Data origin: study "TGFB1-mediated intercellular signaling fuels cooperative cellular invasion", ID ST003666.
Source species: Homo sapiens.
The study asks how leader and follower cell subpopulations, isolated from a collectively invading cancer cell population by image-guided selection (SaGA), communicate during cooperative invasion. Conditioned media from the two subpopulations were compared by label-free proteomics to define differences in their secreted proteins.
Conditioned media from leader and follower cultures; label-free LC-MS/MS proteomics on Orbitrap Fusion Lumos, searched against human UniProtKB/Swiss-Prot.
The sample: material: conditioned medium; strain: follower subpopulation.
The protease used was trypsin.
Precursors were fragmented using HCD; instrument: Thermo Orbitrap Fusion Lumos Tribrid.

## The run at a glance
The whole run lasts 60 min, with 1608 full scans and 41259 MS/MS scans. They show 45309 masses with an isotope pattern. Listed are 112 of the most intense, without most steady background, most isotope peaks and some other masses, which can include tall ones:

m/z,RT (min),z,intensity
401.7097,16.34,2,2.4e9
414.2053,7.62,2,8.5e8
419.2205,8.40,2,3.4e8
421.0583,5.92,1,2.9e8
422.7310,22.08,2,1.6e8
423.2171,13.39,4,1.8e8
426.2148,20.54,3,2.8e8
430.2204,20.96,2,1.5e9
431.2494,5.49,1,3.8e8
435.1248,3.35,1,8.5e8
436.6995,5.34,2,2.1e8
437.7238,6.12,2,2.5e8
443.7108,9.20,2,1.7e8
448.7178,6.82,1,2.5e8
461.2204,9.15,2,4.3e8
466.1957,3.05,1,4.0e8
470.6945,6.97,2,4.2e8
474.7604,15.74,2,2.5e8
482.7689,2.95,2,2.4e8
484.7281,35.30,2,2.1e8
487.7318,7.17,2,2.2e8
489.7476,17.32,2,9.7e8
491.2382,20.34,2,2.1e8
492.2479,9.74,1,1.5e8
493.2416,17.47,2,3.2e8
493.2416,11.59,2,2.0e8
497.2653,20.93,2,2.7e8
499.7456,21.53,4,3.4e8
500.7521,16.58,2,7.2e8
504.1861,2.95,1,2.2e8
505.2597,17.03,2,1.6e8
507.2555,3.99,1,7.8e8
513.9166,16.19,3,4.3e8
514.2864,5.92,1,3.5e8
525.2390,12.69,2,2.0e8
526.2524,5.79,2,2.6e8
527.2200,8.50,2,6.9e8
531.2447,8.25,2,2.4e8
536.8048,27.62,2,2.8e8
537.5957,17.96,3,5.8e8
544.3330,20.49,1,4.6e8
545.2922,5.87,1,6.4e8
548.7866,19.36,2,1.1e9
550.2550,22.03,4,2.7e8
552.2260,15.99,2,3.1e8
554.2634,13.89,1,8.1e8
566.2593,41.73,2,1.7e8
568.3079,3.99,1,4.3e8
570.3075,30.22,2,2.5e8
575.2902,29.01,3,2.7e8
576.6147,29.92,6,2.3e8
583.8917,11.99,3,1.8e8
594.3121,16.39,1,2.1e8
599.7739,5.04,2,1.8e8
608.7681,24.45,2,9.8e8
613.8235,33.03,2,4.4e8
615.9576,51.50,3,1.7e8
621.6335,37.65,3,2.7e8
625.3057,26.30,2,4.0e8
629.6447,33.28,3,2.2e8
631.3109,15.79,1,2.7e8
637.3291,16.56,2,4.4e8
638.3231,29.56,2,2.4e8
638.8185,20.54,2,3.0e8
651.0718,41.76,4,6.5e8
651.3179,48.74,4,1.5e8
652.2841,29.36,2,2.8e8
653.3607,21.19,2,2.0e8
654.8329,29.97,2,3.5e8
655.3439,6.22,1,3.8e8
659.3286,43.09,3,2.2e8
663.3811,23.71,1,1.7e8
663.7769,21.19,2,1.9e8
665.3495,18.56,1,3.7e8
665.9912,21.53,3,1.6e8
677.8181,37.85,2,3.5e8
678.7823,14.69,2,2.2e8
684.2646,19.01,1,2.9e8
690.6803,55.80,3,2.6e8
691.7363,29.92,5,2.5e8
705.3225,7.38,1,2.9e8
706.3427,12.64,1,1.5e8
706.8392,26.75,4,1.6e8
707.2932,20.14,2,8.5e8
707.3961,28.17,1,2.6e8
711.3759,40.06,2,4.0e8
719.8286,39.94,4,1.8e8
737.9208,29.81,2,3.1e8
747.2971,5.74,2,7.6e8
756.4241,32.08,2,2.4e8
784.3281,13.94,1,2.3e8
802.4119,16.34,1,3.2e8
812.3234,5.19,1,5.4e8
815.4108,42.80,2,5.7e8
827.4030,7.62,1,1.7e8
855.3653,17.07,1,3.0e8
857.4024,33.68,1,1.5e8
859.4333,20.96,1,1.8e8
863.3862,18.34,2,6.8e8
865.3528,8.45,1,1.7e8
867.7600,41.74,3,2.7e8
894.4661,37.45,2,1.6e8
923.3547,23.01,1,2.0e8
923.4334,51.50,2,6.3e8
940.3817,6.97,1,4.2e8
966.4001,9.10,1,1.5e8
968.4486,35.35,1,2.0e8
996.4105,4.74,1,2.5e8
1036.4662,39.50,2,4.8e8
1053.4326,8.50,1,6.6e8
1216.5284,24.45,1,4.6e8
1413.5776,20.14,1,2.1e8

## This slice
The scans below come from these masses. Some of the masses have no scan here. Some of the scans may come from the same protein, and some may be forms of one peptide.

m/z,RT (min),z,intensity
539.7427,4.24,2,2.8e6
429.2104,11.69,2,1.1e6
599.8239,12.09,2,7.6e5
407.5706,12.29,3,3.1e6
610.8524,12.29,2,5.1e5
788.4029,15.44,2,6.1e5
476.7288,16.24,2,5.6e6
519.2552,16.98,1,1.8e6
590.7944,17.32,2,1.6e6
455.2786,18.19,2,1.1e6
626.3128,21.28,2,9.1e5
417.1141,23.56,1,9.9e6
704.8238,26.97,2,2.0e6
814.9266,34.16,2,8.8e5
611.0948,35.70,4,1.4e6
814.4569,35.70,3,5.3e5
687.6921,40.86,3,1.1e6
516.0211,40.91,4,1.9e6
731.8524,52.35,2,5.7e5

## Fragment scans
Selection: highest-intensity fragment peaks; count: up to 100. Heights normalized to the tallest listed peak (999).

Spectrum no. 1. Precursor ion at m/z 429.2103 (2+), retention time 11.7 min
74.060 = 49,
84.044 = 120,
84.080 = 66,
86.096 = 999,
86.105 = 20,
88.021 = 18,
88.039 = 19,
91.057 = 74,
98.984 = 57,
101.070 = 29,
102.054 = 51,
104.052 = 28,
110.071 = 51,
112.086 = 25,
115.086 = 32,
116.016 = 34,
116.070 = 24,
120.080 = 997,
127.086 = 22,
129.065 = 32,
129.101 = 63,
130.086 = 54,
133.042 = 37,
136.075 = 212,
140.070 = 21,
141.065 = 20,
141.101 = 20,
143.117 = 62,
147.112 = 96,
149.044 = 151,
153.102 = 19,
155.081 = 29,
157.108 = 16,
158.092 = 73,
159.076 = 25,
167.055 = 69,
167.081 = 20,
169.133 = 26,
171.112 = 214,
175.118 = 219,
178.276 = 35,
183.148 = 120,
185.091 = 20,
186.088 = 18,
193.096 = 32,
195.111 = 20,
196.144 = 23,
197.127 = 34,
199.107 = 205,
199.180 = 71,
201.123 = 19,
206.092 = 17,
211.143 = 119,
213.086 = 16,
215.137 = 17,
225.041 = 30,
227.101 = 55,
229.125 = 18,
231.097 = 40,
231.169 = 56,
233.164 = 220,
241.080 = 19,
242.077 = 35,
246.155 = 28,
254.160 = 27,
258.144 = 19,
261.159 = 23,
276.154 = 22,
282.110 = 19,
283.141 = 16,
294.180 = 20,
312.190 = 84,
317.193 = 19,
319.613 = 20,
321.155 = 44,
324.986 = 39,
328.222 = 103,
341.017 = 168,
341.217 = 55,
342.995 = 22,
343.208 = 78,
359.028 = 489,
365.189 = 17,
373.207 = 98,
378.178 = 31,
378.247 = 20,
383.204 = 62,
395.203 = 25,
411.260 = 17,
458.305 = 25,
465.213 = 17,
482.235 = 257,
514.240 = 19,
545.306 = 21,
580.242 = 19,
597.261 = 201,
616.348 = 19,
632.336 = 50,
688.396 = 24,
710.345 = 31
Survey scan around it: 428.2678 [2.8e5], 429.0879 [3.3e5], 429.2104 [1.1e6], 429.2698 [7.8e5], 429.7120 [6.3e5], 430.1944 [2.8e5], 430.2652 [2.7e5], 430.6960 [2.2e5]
Possible identities:
#1 FLDSGYR	75%
From: Vinculin (VCL, P18206), if the peptide is right
Labelled peaks:
86.096: L/I immonium
120.080: F immonium
482.235: y4
233.164: a2
175.118: y1
136.075: Y immonium
597.261: y5
158.092: y1-NH3
321.155: y2-NH3
710.345: y6
378.178: y3-NH3
112.086: R-NH3 immonium
395.203: y3
261.159: b2
88.039: D immonium
465.213: y4-NH3
157.108: y1-H2O

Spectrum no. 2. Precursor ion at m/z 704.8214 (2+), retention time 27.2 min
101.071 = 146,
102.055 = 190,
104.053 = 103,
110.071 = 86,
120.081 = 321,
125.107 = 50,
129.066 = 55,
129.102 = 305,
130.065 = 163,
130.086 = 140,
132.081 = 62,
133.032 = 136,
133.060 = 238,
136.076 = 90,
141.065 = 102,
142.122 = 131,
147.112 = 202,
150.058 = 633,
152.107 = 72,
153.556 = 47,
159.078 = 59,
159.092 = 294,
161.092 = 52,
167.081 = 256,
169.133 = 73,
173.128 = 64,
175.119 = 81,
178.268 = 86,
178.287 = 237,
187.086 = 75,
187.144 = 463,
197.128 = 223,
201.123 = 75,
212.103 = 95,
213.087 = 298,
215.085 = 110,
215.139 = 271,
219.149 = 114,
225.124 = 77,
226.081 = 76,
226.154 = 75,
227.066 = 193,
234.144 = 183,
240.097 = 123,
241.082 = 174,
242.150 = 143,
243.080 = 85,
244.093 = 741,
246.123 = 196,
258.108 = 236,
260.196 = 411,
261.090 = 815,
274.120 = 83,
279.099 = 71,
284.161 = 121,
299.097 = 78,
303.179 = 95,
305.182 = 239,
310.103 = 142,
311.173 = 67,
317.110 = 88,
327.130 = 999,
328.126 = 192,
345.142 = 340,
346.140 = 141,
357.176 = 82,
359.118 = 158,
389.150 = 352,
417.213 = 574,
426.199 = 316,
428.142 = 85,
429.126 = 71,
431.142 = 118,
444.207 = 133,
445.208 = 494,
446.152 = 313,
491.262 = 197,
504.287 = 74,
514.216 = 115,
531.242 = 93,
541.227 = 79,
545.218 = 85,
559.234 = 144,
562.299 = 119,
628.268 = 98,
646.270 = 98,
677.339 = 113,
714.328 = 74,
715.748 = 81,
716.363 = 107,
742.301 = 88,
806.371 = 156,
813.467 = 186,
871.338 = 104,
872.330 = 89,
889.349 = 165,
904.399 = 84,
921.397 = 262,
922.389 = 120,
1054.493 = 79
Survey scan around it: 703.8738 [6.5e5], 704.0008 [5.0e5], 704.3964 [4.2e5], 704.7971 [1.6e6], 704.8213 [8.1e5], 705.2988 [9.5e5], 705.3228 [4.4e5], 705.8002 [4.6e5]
Possible identities:
#1 LTSWDEDAWASK	99%
From: Vinculin (VCL, P18206)
Labelled peaks:
187.144: a2
129.102: y1-H2O
159.092: W immonium
215.139: b2
921.397: y8
305.182: y3
197.128: b2-H2O
147.112: y1
491.262: y4
102.055: E immonium
234.144: y2
806.371: y7
130.086: y1-NH3
284.161: b3-H2O
562.299: y5

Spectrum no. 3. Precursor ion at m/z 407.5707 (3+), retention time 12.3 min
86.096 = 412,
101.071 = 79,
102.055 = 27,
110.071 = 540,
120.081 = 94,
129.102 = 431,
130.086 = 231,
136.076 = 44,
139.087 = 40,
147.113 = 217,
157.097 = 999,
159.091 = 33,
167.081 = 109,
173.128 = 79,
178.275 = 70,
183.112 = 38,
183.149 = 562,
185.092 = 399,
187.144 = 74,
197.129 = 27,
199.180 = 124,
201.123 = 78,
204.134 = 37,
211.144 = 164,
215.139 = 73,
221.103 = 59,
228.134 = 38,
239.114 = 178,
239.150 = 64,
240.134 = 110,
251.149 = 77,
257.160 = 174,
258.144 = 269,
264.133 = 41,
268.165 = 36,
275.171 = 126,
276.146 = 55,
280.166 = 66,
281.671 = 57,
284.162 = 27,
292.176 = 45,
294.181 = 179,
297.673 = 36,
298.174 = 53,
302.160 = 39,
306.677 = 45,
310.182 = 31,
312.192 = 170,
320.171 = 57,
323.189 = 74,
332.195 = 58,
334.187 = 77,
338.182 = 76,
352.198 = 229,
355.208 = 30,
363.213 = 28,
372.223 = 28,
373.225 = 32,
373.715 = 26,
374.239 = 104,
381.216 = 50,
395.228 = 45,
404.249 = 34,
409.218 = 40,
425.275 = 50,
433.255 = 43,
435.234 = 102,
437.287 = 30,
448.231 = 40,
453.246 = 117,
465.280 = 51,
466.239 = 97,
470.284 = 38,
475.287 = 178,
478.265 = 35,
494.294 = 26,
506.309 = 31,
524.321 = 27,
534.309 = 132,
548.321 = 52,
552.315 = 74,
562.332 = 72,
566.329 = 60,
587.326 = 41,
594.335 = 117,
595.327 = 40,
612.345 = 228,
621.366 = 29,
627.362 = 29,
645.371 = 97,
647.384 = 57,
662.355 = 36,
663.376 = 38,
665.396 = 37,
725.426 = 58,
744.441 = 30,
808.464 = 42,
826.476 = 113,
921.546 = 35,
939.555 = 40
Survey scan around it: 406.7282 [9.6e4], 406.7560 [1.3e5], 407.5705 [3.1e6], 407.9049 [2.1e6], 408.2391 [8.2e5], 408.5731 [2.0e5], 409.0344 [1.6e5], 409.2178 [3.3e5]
Possible identities:
#1 PSPLTLHTVQK	99%
From: Tripeptidyl-peptidase 1 (TPP1, O14773)
Labelled peaks:
157.097: a2
183.149: int(PL-CO)
110.071: H immonium
129.102: y1-H2O
86.096: L/I immonium
185.092: b2
258.144: y2-NH3
130.086: y1-NH3
352.198: int(TLH)
612.345: y5
147.113: y1
294.181: int(PLT-H2O)
239.114: int(HT)
475.287: y4
257.160: y2-H2O
312.192: int(PLT)
211.144: int(PL)
275.171: y2
594.335: y5-H2O
453.246: int(TLHT)
826.476: y7
167.081: b2-H2O
374.239: y3
466.239: int(HTVQ)
173.128: int(TV-CO)
101.071: Q immonium
201.123: int(TV)
251.149: int(LH)
334.187: int(TLH-H2O)
338.182: int(HTV)
187.144: int(LT-CO)
215.139: int(LT)
562.332: y10 2+
280.166: int(SPL-H2O)
221.103: int(HT-H2O)
725.426: y6
320.171: int(HTV-H2O)
298.174: int(SPL)
465.280: int(LTLH)
425.275: int(PLTL)
395.228: b4
306.677: y5 2+
808.464: y7-H2O
264.133: b3-H2O
939.555: y8
470.284: y8 2+
228.134: int(VQ)
183.112: int(TV-H2O)
297.673: y5-H2O 2+
921.546: y8-H2O
478.265: b5-H2O
197.129: int(LT-H2O)
373.715: b7 2+

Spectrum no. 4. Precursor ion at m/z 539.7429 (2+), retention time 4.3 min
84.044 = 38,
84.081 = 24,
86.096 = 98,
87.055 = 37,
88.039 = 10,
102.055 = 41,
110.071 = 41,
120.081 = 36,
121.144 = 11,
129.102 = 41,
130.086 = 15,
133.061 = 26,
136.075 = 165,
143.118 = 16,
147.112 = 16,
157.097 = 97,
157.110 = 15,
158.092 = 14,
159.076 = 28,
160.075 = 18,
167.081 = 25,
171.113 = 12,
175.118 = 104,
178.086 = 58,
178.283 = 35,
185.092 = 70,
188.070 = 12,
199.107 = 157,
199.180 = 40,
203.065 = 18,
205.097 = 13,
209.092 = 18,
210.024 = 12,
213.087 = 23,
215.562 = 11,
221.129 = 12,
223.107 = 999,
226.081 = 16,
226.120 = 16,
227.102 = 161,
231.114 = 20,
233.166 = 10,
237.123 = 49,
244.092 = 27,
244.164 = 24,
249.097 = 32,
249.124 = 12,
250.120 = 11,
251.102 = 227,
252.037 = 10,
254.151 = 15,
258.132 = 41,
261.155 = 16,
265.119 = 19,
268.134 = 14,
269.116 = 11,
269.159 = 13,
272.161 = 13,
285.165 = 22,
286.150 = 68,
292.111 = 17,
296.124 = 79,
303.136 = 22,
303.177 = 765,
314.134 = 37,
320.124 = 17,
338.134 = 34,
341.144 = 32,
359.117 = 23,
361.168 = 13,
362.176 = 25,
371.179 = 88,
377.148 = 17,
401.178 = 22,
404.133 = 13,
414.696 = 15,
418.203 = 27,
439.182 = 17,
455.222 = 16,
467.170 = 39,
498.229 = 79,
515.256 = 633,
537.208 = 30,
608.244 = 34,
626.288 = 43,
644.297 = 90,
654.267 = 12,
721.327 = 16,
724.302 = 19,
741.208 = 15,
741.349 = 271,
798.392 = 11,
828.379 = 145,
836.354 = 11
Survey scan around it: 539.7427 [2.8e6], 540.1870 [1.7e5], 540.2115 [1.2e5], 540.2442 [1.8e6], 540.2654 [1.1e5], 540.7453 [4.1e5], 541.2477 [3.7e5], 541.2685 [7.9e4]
Possible identities:
#1 SYSPEPDQR	99%
From: Tripeptidyl-peptidase 1 (TPP1, O14773)
Labelled peaks:
223.107: a2
303.177: y2
515.256: y4
741.349: y6
251.102: b2
136.075: Y immonium
227.102: int(PE)
199.107: int(PE-CO)
828.379: y7
175.118: y1
157.097: int(SP-CO)
644.297: y5
371.179: y6 2+
498.229: y4-NH3
296.124: int(SPE-H2O)
185.092: int(SP)
286.150: y2-NH3
626.288: y5-H2O
102.055: E immonium
258.132: y4 2+
84.044: E-H2O immonium
314.134: int(SPE)
338.134: b3
341.144: int(PDQ)
244.092: int(DQ)
418.203: y3
362.176: y6-H2O 2+
167.081: int(SP-H2O)
213.087: int(PD)
285.165: y2-H2O
401.178: y3-NH3
209.092: int(PE-H2O)
320.124: b3-H2O
439.182: int(PEPD)
414.696: y7 2+
158.092: y1-NH3
249.124: y4-H2O 2+
88.039: D immonium

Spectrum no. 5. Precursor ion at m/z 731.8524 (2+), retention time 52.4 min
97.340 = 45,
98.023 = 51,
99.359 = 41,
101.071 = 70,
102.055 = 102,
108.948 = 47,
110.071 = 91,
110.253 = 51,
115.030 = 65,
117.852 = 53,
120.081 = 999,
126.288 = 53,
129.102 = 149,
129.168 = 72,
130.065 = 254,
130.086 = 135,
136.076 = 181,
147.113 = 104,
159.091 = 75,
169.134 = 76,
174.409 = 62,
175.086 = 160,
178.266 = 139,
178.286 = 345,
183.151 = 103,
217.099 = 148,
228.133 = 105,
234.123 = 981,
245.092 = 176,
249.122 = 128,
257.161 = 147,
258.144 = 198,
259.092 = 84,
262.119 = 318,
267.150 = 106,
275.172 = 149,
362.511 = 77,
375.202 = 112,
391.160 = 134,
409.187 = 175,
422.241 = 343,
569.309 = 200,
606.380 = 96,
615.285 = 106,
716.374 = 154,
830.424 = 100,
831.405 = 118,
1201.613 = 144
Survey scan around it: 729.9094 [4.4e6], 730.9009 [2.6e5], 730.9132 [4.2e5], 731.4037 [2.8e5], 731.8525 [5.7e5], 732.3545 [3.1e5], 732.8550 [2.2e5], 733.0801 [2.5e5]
Possible identities:
#1 NFEELNFFFQK	99%
From: UDP-N-acetylhexosamine pyrophosphorylase (UAP1, Q16222)
Labelled peaks:
120.081: F immonium
234.123: a2
422.241: y3
262.119: b2
569.309: y4
258.144: y2-NH3
245.092: b2-NH3
409.187: int(NFF)
716.374: y5
129.102: y1-H2O
275.172: y2
257.161: y2-H2O
130.086: y1-NH3
391.160: b3
375.202: int(LNF)
228.133: int(LN)
147.113: y1
102.055: E immonium
830.424: y6
259.092: int(EE)
101.071: Q immonium

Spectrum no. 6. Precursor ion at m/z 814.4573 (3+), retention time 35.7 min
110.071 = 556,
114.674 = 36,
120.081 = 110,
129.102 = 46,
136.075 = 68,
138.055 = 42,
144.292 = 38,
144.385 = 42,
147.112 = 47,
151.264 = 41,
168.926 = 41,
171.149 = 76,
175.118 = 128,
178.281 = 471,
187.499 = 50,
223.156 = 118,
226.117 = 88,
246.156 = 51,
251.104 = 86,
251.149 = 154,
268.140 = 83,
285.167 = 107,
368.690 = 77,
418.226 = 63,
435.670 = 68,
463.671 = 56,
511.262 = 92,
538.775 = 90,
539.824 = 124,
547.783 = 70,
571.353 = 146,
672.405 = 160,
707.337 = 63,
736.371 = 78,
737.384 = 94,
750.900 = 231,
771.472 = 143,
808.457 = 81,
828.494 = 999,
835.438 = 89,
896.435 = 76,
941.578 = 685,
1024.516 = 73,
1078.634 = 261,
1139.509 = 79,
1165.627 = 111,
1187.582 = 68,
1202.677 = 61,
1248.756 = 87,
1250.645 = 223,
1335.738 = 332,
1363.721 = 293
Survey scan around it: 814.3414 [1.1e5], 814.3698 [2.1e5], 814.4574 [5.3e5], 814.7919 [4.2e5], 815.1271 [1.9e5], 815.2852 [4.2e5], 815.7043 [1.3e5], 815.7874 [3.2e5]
Possible identities:
#1 QRPEPQVTGTVGLHLGVTPSVIR	99%
From: Tripeptidyl-peptidase 1 (TPP1, O14773)
Labelled peaks:
828.494: y8
941.578: y9
110.071: H immonium
1335.738: a13
1363.721: b13
1078.634: y10
750.900: b14 2+
1250.645: b12
672.405: y6
251.149: int(LH)
571.353: y5
771.472: y7
175.118: y1
539.824: y10 2+
223.156: int(LH-CO)
285.167: b2
511.262: b4
538.775: b10-H2O 2+
835.438: b7
226.117: int(PQ)
1248.756: y12
268.140: b2-NH3
808.457: parent-H2O 3+
736.371: b6
368.690: b6 2+
547.783: b10 2+
418.226: b7 2+

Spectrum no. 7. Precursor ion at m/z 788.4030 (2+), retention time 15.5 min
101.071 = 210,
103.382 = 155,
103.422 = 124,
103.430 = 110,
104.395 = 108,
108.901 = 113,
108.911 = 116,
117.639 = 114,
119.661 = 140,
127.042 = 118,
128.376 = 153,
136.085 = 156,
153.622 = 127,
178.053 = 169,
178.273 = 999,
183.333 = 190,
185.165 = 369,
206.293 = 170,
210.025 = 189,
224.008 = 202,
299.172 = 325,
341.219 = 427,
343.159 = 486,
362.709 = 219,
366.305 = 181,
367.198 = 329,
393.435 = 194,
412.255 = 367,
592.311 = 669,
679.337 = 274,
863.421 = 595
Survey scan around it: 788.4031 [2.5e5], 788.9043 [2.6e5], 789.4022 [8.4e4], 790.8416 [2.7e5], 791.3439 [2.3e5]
Possible identities:
#1 LVQAVSDPSSPQYGK	90%
From: Tripeptidyl-peptidase 1 (TPP1, O14773)
Labelled peaks:
592.311: y5
863.421: y8
341.219: b3
185.165: a2
412.255: b4
367.198: y3
299.172: int(VQA)
679.337: y6
101.071: Q immonium

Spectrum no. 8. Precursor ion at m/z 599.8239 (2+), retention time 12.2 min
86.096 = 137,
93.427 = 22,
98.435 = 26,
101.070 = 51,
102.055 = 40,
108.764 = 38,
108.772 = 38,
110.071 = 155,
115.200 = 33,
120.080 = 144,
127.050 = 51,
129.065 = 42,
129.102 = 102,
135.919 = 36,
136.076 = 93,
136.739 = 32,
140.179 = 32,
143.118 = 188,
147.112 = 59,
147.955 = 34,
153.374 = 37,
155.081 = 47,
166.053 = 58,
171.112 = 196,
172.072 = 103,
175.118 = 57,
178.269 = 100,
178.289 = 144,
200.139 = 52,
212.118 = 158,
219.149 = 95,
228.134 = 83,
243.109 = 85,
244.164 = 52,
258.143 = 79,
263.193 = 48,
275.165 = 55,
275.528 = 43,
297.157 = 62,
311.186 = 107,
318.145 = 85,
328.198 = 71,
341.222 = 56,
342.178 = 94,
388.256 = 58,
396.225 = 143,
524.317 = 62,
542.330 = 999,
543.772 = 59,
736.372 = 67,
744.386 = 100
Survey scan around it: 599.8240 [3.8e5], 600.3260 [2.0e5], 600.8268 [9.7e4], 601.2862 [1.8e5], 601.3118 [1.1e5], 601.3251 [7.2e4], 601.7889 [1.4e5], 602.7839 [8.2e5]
Possible identities:
#1 VAGNISDPGLQK	99%
From: Vinculin (VCL, P18206)
Labelled peaks:
542.330: y5
171.112: b2
143.118: a2
396.225: int(PGLQ)
86.096: L/I immonium
172.072: int(GN)
129.102: y1-H2O
744.386: y7
342.178: b4
243.109: int(AGN)
228.134: b3
258.143: y2-NH3
736.372: b8-H2O
147.112: y1
388.256: y3
200.139: a3
101.070: Q immonium
155.081: int(PG)
129.065: int(AG)

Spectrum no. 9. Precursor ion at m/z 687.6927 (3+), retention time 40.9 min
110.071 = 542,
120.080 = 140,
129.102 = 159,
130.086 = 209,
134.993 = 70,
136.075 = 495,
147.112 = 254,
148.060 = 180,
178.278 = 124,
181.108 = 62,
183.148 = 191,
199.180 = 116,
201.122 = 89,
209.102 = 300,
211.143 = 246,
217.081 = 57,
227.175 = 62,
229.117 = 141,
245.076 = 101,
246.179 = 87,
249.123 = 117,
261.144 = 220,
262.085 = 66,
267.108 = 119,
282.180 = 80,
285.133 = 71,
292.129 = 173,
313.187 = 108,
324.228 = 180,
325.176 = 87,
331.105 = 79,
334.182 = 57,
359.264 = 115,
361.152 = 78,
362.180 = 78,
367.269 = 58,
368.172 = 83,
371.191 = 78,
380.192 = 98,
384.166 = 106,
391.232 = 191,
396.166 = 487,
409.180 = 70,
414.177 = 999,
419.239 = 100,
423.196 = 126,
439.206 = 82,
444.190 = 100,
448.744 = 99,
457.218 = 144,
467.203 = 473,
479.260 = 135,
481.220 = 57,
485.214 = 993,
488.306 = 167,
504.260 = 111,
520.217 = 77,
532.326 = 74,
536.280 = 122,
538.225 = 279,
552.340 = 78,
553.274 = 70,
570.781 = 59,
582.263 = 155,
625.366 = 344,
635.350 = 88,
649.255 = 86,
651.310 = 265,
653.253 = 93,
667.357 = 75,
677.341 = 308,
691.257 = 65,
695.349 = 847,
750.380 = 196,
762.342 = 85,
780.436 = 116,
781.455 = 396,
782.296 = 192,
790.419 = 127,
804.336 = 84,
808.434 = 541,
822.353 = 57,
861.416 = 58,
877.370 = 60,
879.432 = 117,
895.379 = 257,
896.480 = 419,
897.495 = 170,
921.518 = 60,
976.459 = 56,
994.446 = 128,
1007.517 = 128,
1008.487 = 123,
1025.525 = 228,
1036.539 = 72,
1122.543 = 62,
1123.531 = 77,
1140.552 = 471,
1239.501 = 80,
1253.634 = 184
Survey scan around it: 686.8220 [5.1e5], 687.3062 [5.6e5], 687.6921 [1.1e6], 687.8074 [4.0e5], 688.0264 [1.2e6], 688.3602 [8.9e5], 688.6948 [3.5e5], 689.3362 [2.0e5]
Possible identities:
#1 EFHAPLIIDEN(deam)GVHELVK	99%
From: UDP-N-acetylhexosamine pyrophosphorylase (UAP1, Q16222)
Labelled peaks:
414.177: b3
485.214: b4
695.349: b6
110.071: H immonium
808.434: b7
396.166: b3-H2O
467.203: b4-H2O
1140.552: y10
896.480: y8
781.455: y7
625.366: y5
677.341: b6-H2O
209.102: int(HA)
147.112: y1
211.143: int(PL)
1025.525: y9
130.086: y1-NH3
183.148: int(PL-CO)
391.232: y7 2+
1253.634: y11
324.228: int(PLI)
488.306: y4
129.102: y1-H2O
582.263: b5
457.218: a4
229.117: int(ID)
120.080: F immonium
479.260: int(VHEL)
1007.517: y9-H2O
790.419: b7-H2O
423.196: int(GVHE)
267.108: int(HE)
249.123: a2
199.180: int(LI-CO)
780.436: a7
359.264: y3
504.260: y9-H2O 2+
313.187: y5 2+
245.076: int(DE)
419.239: int(HAPL)
448.744: y8 2+
380.192: int(HEL)
201.122: int(ID-CO)
246.179: y2
282.180: int(APL)
362.180: int(HEL-H2O)
552.340: int(PLIID)
1123.531: y10-NH3
667.357: a6
1036.539: b9
285.133: int(FH)
409.180: int(N(deam)GVH)
181.108: int(HA-CO)
227.175: int(LI)
1122.543: y10-H2O
921.518: b8
570.781: y10 2+
217.081: int(DE-CO)

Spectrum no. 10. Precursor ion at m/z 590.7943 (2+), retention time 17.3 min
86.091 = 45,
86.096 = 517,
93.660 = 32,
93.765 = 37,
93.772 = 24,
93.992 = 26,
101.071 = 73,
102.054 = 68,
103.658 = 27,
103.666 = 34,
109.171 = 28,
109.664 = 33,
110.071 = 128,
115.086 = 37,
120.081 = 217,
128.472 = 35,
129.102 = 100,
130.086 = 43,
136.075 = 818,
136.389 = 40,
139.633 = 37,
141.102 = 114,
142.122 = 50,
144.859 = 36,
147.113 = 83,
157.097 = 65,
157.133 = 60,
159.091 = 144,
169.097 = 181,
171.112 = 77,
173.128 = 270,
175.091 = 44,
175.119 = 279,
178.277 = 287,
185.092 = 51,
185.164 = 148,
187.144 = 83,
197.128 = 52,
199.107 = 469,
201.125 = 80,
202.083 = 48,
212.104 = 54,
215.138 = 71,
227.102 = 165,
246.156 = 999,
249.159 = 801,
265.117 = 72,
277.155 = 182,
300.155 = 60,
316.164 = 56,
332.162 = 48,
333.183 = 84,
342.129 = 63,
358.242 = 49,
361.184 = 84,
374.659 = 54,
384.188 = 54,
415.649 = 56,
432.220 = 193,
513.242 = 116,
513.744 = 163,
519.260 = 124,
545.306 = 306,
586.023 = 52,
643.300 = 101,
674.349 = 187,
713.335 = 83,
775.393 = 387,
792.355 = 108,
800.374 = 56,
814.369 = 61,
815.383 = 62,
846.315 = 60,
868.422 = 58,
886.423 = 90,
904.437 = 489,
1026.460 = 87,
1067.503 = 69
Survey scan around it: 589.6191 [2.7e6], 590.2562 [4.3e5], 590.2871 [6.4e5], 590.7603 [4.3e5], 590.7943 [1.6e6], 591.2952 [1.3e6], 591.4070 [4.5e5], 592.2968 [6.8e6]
Possible identities:
#1 LYETELADAR	99%
From: Lamin-B1 (LMNB1, P20700)
Labelled peaks:
246.156: y2
136.075: Y immonium
249.159: a2
86.096: L/I immonium
904.437: y8
775.393: y7
545.306: y5
175.119: y1
432.220: y4
674.349: y6
277.155: b2
886.423: y8-H2O
361.184: y3
1067.503: y9
102.054: E immonium
300.155: int(LAD)

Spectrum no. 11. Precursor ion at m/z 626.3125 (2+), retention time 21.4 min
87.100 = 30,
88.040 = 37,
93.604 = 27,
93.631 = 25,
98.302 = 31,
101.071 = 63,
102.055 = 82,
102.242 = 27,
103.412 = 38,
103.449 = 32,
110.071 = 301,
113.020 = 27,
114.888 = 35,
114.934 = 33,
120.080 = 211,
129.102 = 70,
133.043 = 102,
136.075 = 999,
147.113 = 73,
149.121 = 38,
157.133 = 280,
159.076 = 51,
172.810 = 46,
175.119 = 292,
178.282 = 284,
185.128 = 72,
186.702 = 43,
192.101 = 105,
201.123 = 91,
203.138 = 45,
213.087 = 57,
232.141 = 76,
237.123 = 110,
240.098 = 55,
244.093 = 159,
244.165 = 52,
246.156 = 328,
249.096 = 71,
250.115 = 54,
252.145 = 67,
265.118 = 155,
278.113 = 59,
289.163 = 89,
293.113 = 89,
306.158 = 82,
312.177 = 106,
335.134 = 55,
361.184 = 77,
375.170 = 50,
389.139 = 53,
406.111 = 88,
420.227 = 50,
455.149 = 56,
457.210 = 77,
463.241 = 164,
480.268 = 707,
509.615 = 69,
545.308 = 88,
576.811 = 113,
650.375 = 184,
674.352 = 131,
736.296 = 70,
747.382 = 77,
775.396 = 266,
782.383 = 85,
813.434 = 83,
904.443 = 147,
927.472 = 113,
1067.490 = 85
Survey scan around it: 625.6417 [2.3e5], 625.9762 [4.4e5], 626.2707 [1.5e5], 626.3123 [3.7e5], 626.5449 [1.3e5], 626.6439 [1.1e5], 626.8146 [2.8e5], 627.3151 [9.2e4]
Compared with scan 10, this peptide measures about 71.04 Da heavier. The peaks in common include scan 10's y1, y2, y3, y5, y6, y7, y8 and y9.
Possible identities:
#1 ALYETELADAR	99%
From: Lamin-B1 (LMNB1, P20700)
Labelled peaks:
136.075: Y immonium
246.156: y2
175.119: y1
157.133: a2
775.396: y7
904.443: y8
674.352: y6
545.308: y5
1067.490: y9
102.055: E immonium
361.184: y3
185.128: b2
88.040: D immonium

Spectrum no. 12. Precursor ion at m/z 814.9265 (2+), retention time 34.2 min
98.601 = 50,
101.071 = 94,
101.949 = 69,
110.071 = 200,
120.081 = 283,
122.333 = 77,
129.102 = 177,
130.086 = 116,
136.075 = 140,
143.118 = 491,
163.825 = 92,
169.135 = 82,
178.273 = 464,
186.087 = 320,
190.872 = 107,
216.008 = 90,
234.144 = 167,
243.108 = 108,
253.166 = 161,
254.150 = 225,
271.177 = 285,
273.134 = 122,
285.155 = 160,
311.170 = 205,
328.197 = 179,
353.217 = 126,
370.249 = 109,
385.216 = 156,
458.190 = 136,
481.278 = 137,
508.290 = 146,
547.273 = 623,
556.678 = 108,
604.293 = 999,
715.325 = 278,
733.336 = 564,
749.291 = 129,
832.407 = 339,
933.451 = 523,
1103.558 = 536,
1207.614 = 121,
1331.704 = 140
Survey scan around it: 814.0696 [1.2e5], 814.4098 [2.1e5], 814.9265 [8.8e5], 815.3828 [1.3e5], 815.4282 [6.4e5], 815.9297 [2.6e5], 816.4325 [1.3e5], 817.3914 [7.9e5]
Possible identities:
#1 GAGIGGLGITVEGPSESK	90%
From: Filamin-B (FLNB, O75369)
Labelled peaks:
604.293: y6
547.273: y5
733.336: y7
1103.558: y11
933.451: y9
832.407: y8
186.087: b3
715.325: y7-H2O
129.102: y1-H2O
234.144: y2
285.155: int(GIGG)
508.290: b7-H2O
130.086: y1-NH3
101.071: a2

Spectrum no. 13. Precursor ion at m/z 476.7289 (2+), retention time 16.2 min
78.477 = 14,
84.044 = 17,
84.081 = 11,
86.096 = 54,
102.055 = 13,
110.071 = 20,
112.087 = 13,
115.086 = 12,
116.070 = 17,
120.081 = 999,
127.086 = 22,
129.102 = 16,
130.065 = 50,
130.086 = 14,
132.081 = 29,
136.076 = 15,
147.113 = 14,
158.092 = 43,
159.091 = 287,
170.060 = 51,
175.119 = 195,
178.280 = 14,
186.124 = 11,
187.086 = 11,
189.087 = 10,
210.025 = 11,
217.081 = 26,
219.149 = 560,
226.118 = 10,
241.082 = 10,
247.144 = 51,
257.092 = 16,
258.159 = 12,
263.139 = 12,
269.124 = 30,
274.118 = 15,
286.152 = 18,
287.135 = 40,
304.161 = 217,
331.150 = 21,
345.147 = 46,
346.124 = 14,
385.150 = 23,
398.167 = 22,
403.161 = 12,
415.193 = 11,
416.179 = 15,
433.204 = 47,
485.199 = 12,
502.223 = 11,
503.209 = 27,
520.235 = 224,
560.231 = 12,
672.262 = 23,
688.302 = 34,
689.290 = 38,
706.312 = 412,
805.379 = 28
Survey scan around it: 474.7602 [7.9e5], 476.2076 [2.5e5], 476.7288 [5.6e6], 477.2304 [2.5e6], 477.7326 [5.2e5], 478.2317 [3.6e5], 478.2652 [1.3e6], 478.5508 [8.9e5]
Possible identities:
#1 FVWSEER	99%
From: Protein shisa-5 (SHISA5, Q8N114)
Labelled peaks:
120.081: F immonium
219.149: a2
706.312: y5
159.091: W immonium
520.235: y4
304.161: y2
175.119: y1
247.144: b2
433.204: y3
345.147: y5-NH3 2+
158.092: y1-NH3
287.135: y2-NH3
689.290: y5-NH3
688.302: y5-H2O
805.379: y6
503.209: y4-NH3
217.081: int(SE)
385.150: int(WSE-H2O)
286.152: y2-H2O
84.044: E-H2O immonium
274.118: int(WS)
416.179: y3-NH3
346.124: int(SEE)
112.087: R-NH3 immonium
102.055: E immonium
403.161: int(WSE)
502.223: y4-H2O
415.193: y3-H2O
189.087: int(SE-CO)

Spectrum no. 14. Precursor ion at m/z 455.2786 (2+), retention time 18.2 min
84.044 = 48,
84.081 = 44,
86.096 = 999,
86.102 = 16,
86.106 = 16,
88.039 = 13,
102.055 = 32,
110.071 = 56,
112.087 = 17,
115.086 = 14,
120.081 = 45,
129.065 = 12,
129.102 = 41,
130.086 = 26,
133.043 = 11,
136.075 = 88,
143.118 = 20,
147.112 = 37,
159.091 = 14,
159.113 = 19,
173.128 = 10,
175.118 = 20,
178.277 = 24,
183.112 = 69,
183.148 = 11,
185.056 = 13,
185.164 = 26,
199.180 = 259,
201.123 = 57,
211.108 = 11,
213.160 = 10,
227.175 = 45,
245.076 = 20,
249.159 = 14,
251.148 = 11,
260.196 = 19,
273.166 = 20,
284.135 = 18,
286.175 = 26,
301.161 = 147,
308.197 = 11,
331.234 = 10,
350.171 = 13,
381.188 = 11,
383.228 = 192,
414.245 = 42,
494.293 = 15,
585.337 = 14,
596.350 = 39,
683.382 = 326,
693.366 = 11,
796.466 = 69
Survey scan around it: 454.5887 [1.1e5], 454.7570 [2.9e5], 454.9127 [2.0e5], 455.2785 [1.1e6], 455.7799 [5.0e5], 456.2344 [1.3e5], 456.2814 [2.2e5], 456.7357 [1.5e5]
Possible identities:
#1 ILSGRPPLG	98%
From: Tripeptidyl-peptidase 1 (TPP1, O14773)
Labelled peaks:
86.096: L/I immonium
683.382: y7
199.180: a2
383.228: y4
301.161: int(SGR)
796.466: y8
183.112: int(LS-H2O)
201.123: int(LS)
227.175: b2
414.245: int(LSGR)
596.350: y6
286.175: y3
112.087: R-NH3 immonium
308.197: int(PPL)
173.128: int(LS-CO)

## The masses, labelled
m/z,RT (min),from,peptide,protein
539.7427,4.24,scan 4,SYSPEPDQR,TPP1
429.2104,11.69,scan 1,FLDSGYR (uncertain),"VCL, if the peptide is right"
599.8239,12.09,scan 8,VAGNISDPGLQK,VCL
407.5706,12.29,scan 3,PSPLTLHTVQK,TPP1
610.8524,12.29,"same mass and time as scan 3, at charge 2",PSPLTLHTVQK,TPP1
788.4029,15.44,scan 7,LVQAVSDPSSPQYGK,TPP1
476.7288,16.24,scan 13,FVWSEER,SHISA5
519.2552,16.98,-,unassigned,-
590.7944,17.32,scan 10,LYETELADAR,LMNB1
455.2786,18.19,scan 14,ILSGRPPLG,TPP1
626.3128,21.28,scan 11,ALYETELADAR,LMNB1
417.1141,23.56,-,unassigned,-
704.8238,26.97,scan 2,LTSWDEDAWASK,VCL
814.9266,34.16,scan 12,GAGIGGLGITVEGPSESK,FLNB
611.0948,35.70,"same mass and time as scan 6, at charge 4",QRPEPQVTGTVGLHLGVTPSVIR,TPP1
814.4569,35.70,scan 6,QRPEPQVTGTVGLHLGVTPSVIR,TPP1
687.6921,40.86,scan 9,EFHAPLIIDEN(deam)GVHELVK,UAP1
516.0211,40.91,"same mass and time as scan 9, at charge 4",EFHAPLIIDEN(deam)GVHELVK,UAP1
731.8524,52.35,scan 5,NFEELNFFFQK,UAP1

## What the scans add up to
- Scans 2 and 8: 2 peptides of Vinculin (VCL, P18206). These scans cover residues 250-261 and 804-815 of its 1134 residues. Scan 1 may belong here too.
- Scans 3, 4, 6, 7 and 14: 5 peptides of Tripeptidyl-peptidase 1 (TPP1, O14773). These scans cover residues 20-28, 64-78, 91-101, 184-206 and 493-501 of its 563 residues.
- Scans 5 and 9: 2 peptides of UDP-N-acetylhexosamine pyrophosphorylase (UAP1, Q16222). These scans cover residues 41-51 and 502-519 of its 522 residues.
- Scans 10 and 11: 2 peptides of Lamin-B1 (LMNB1, P20700). These scans cover residues 80-90 of its 586 residues.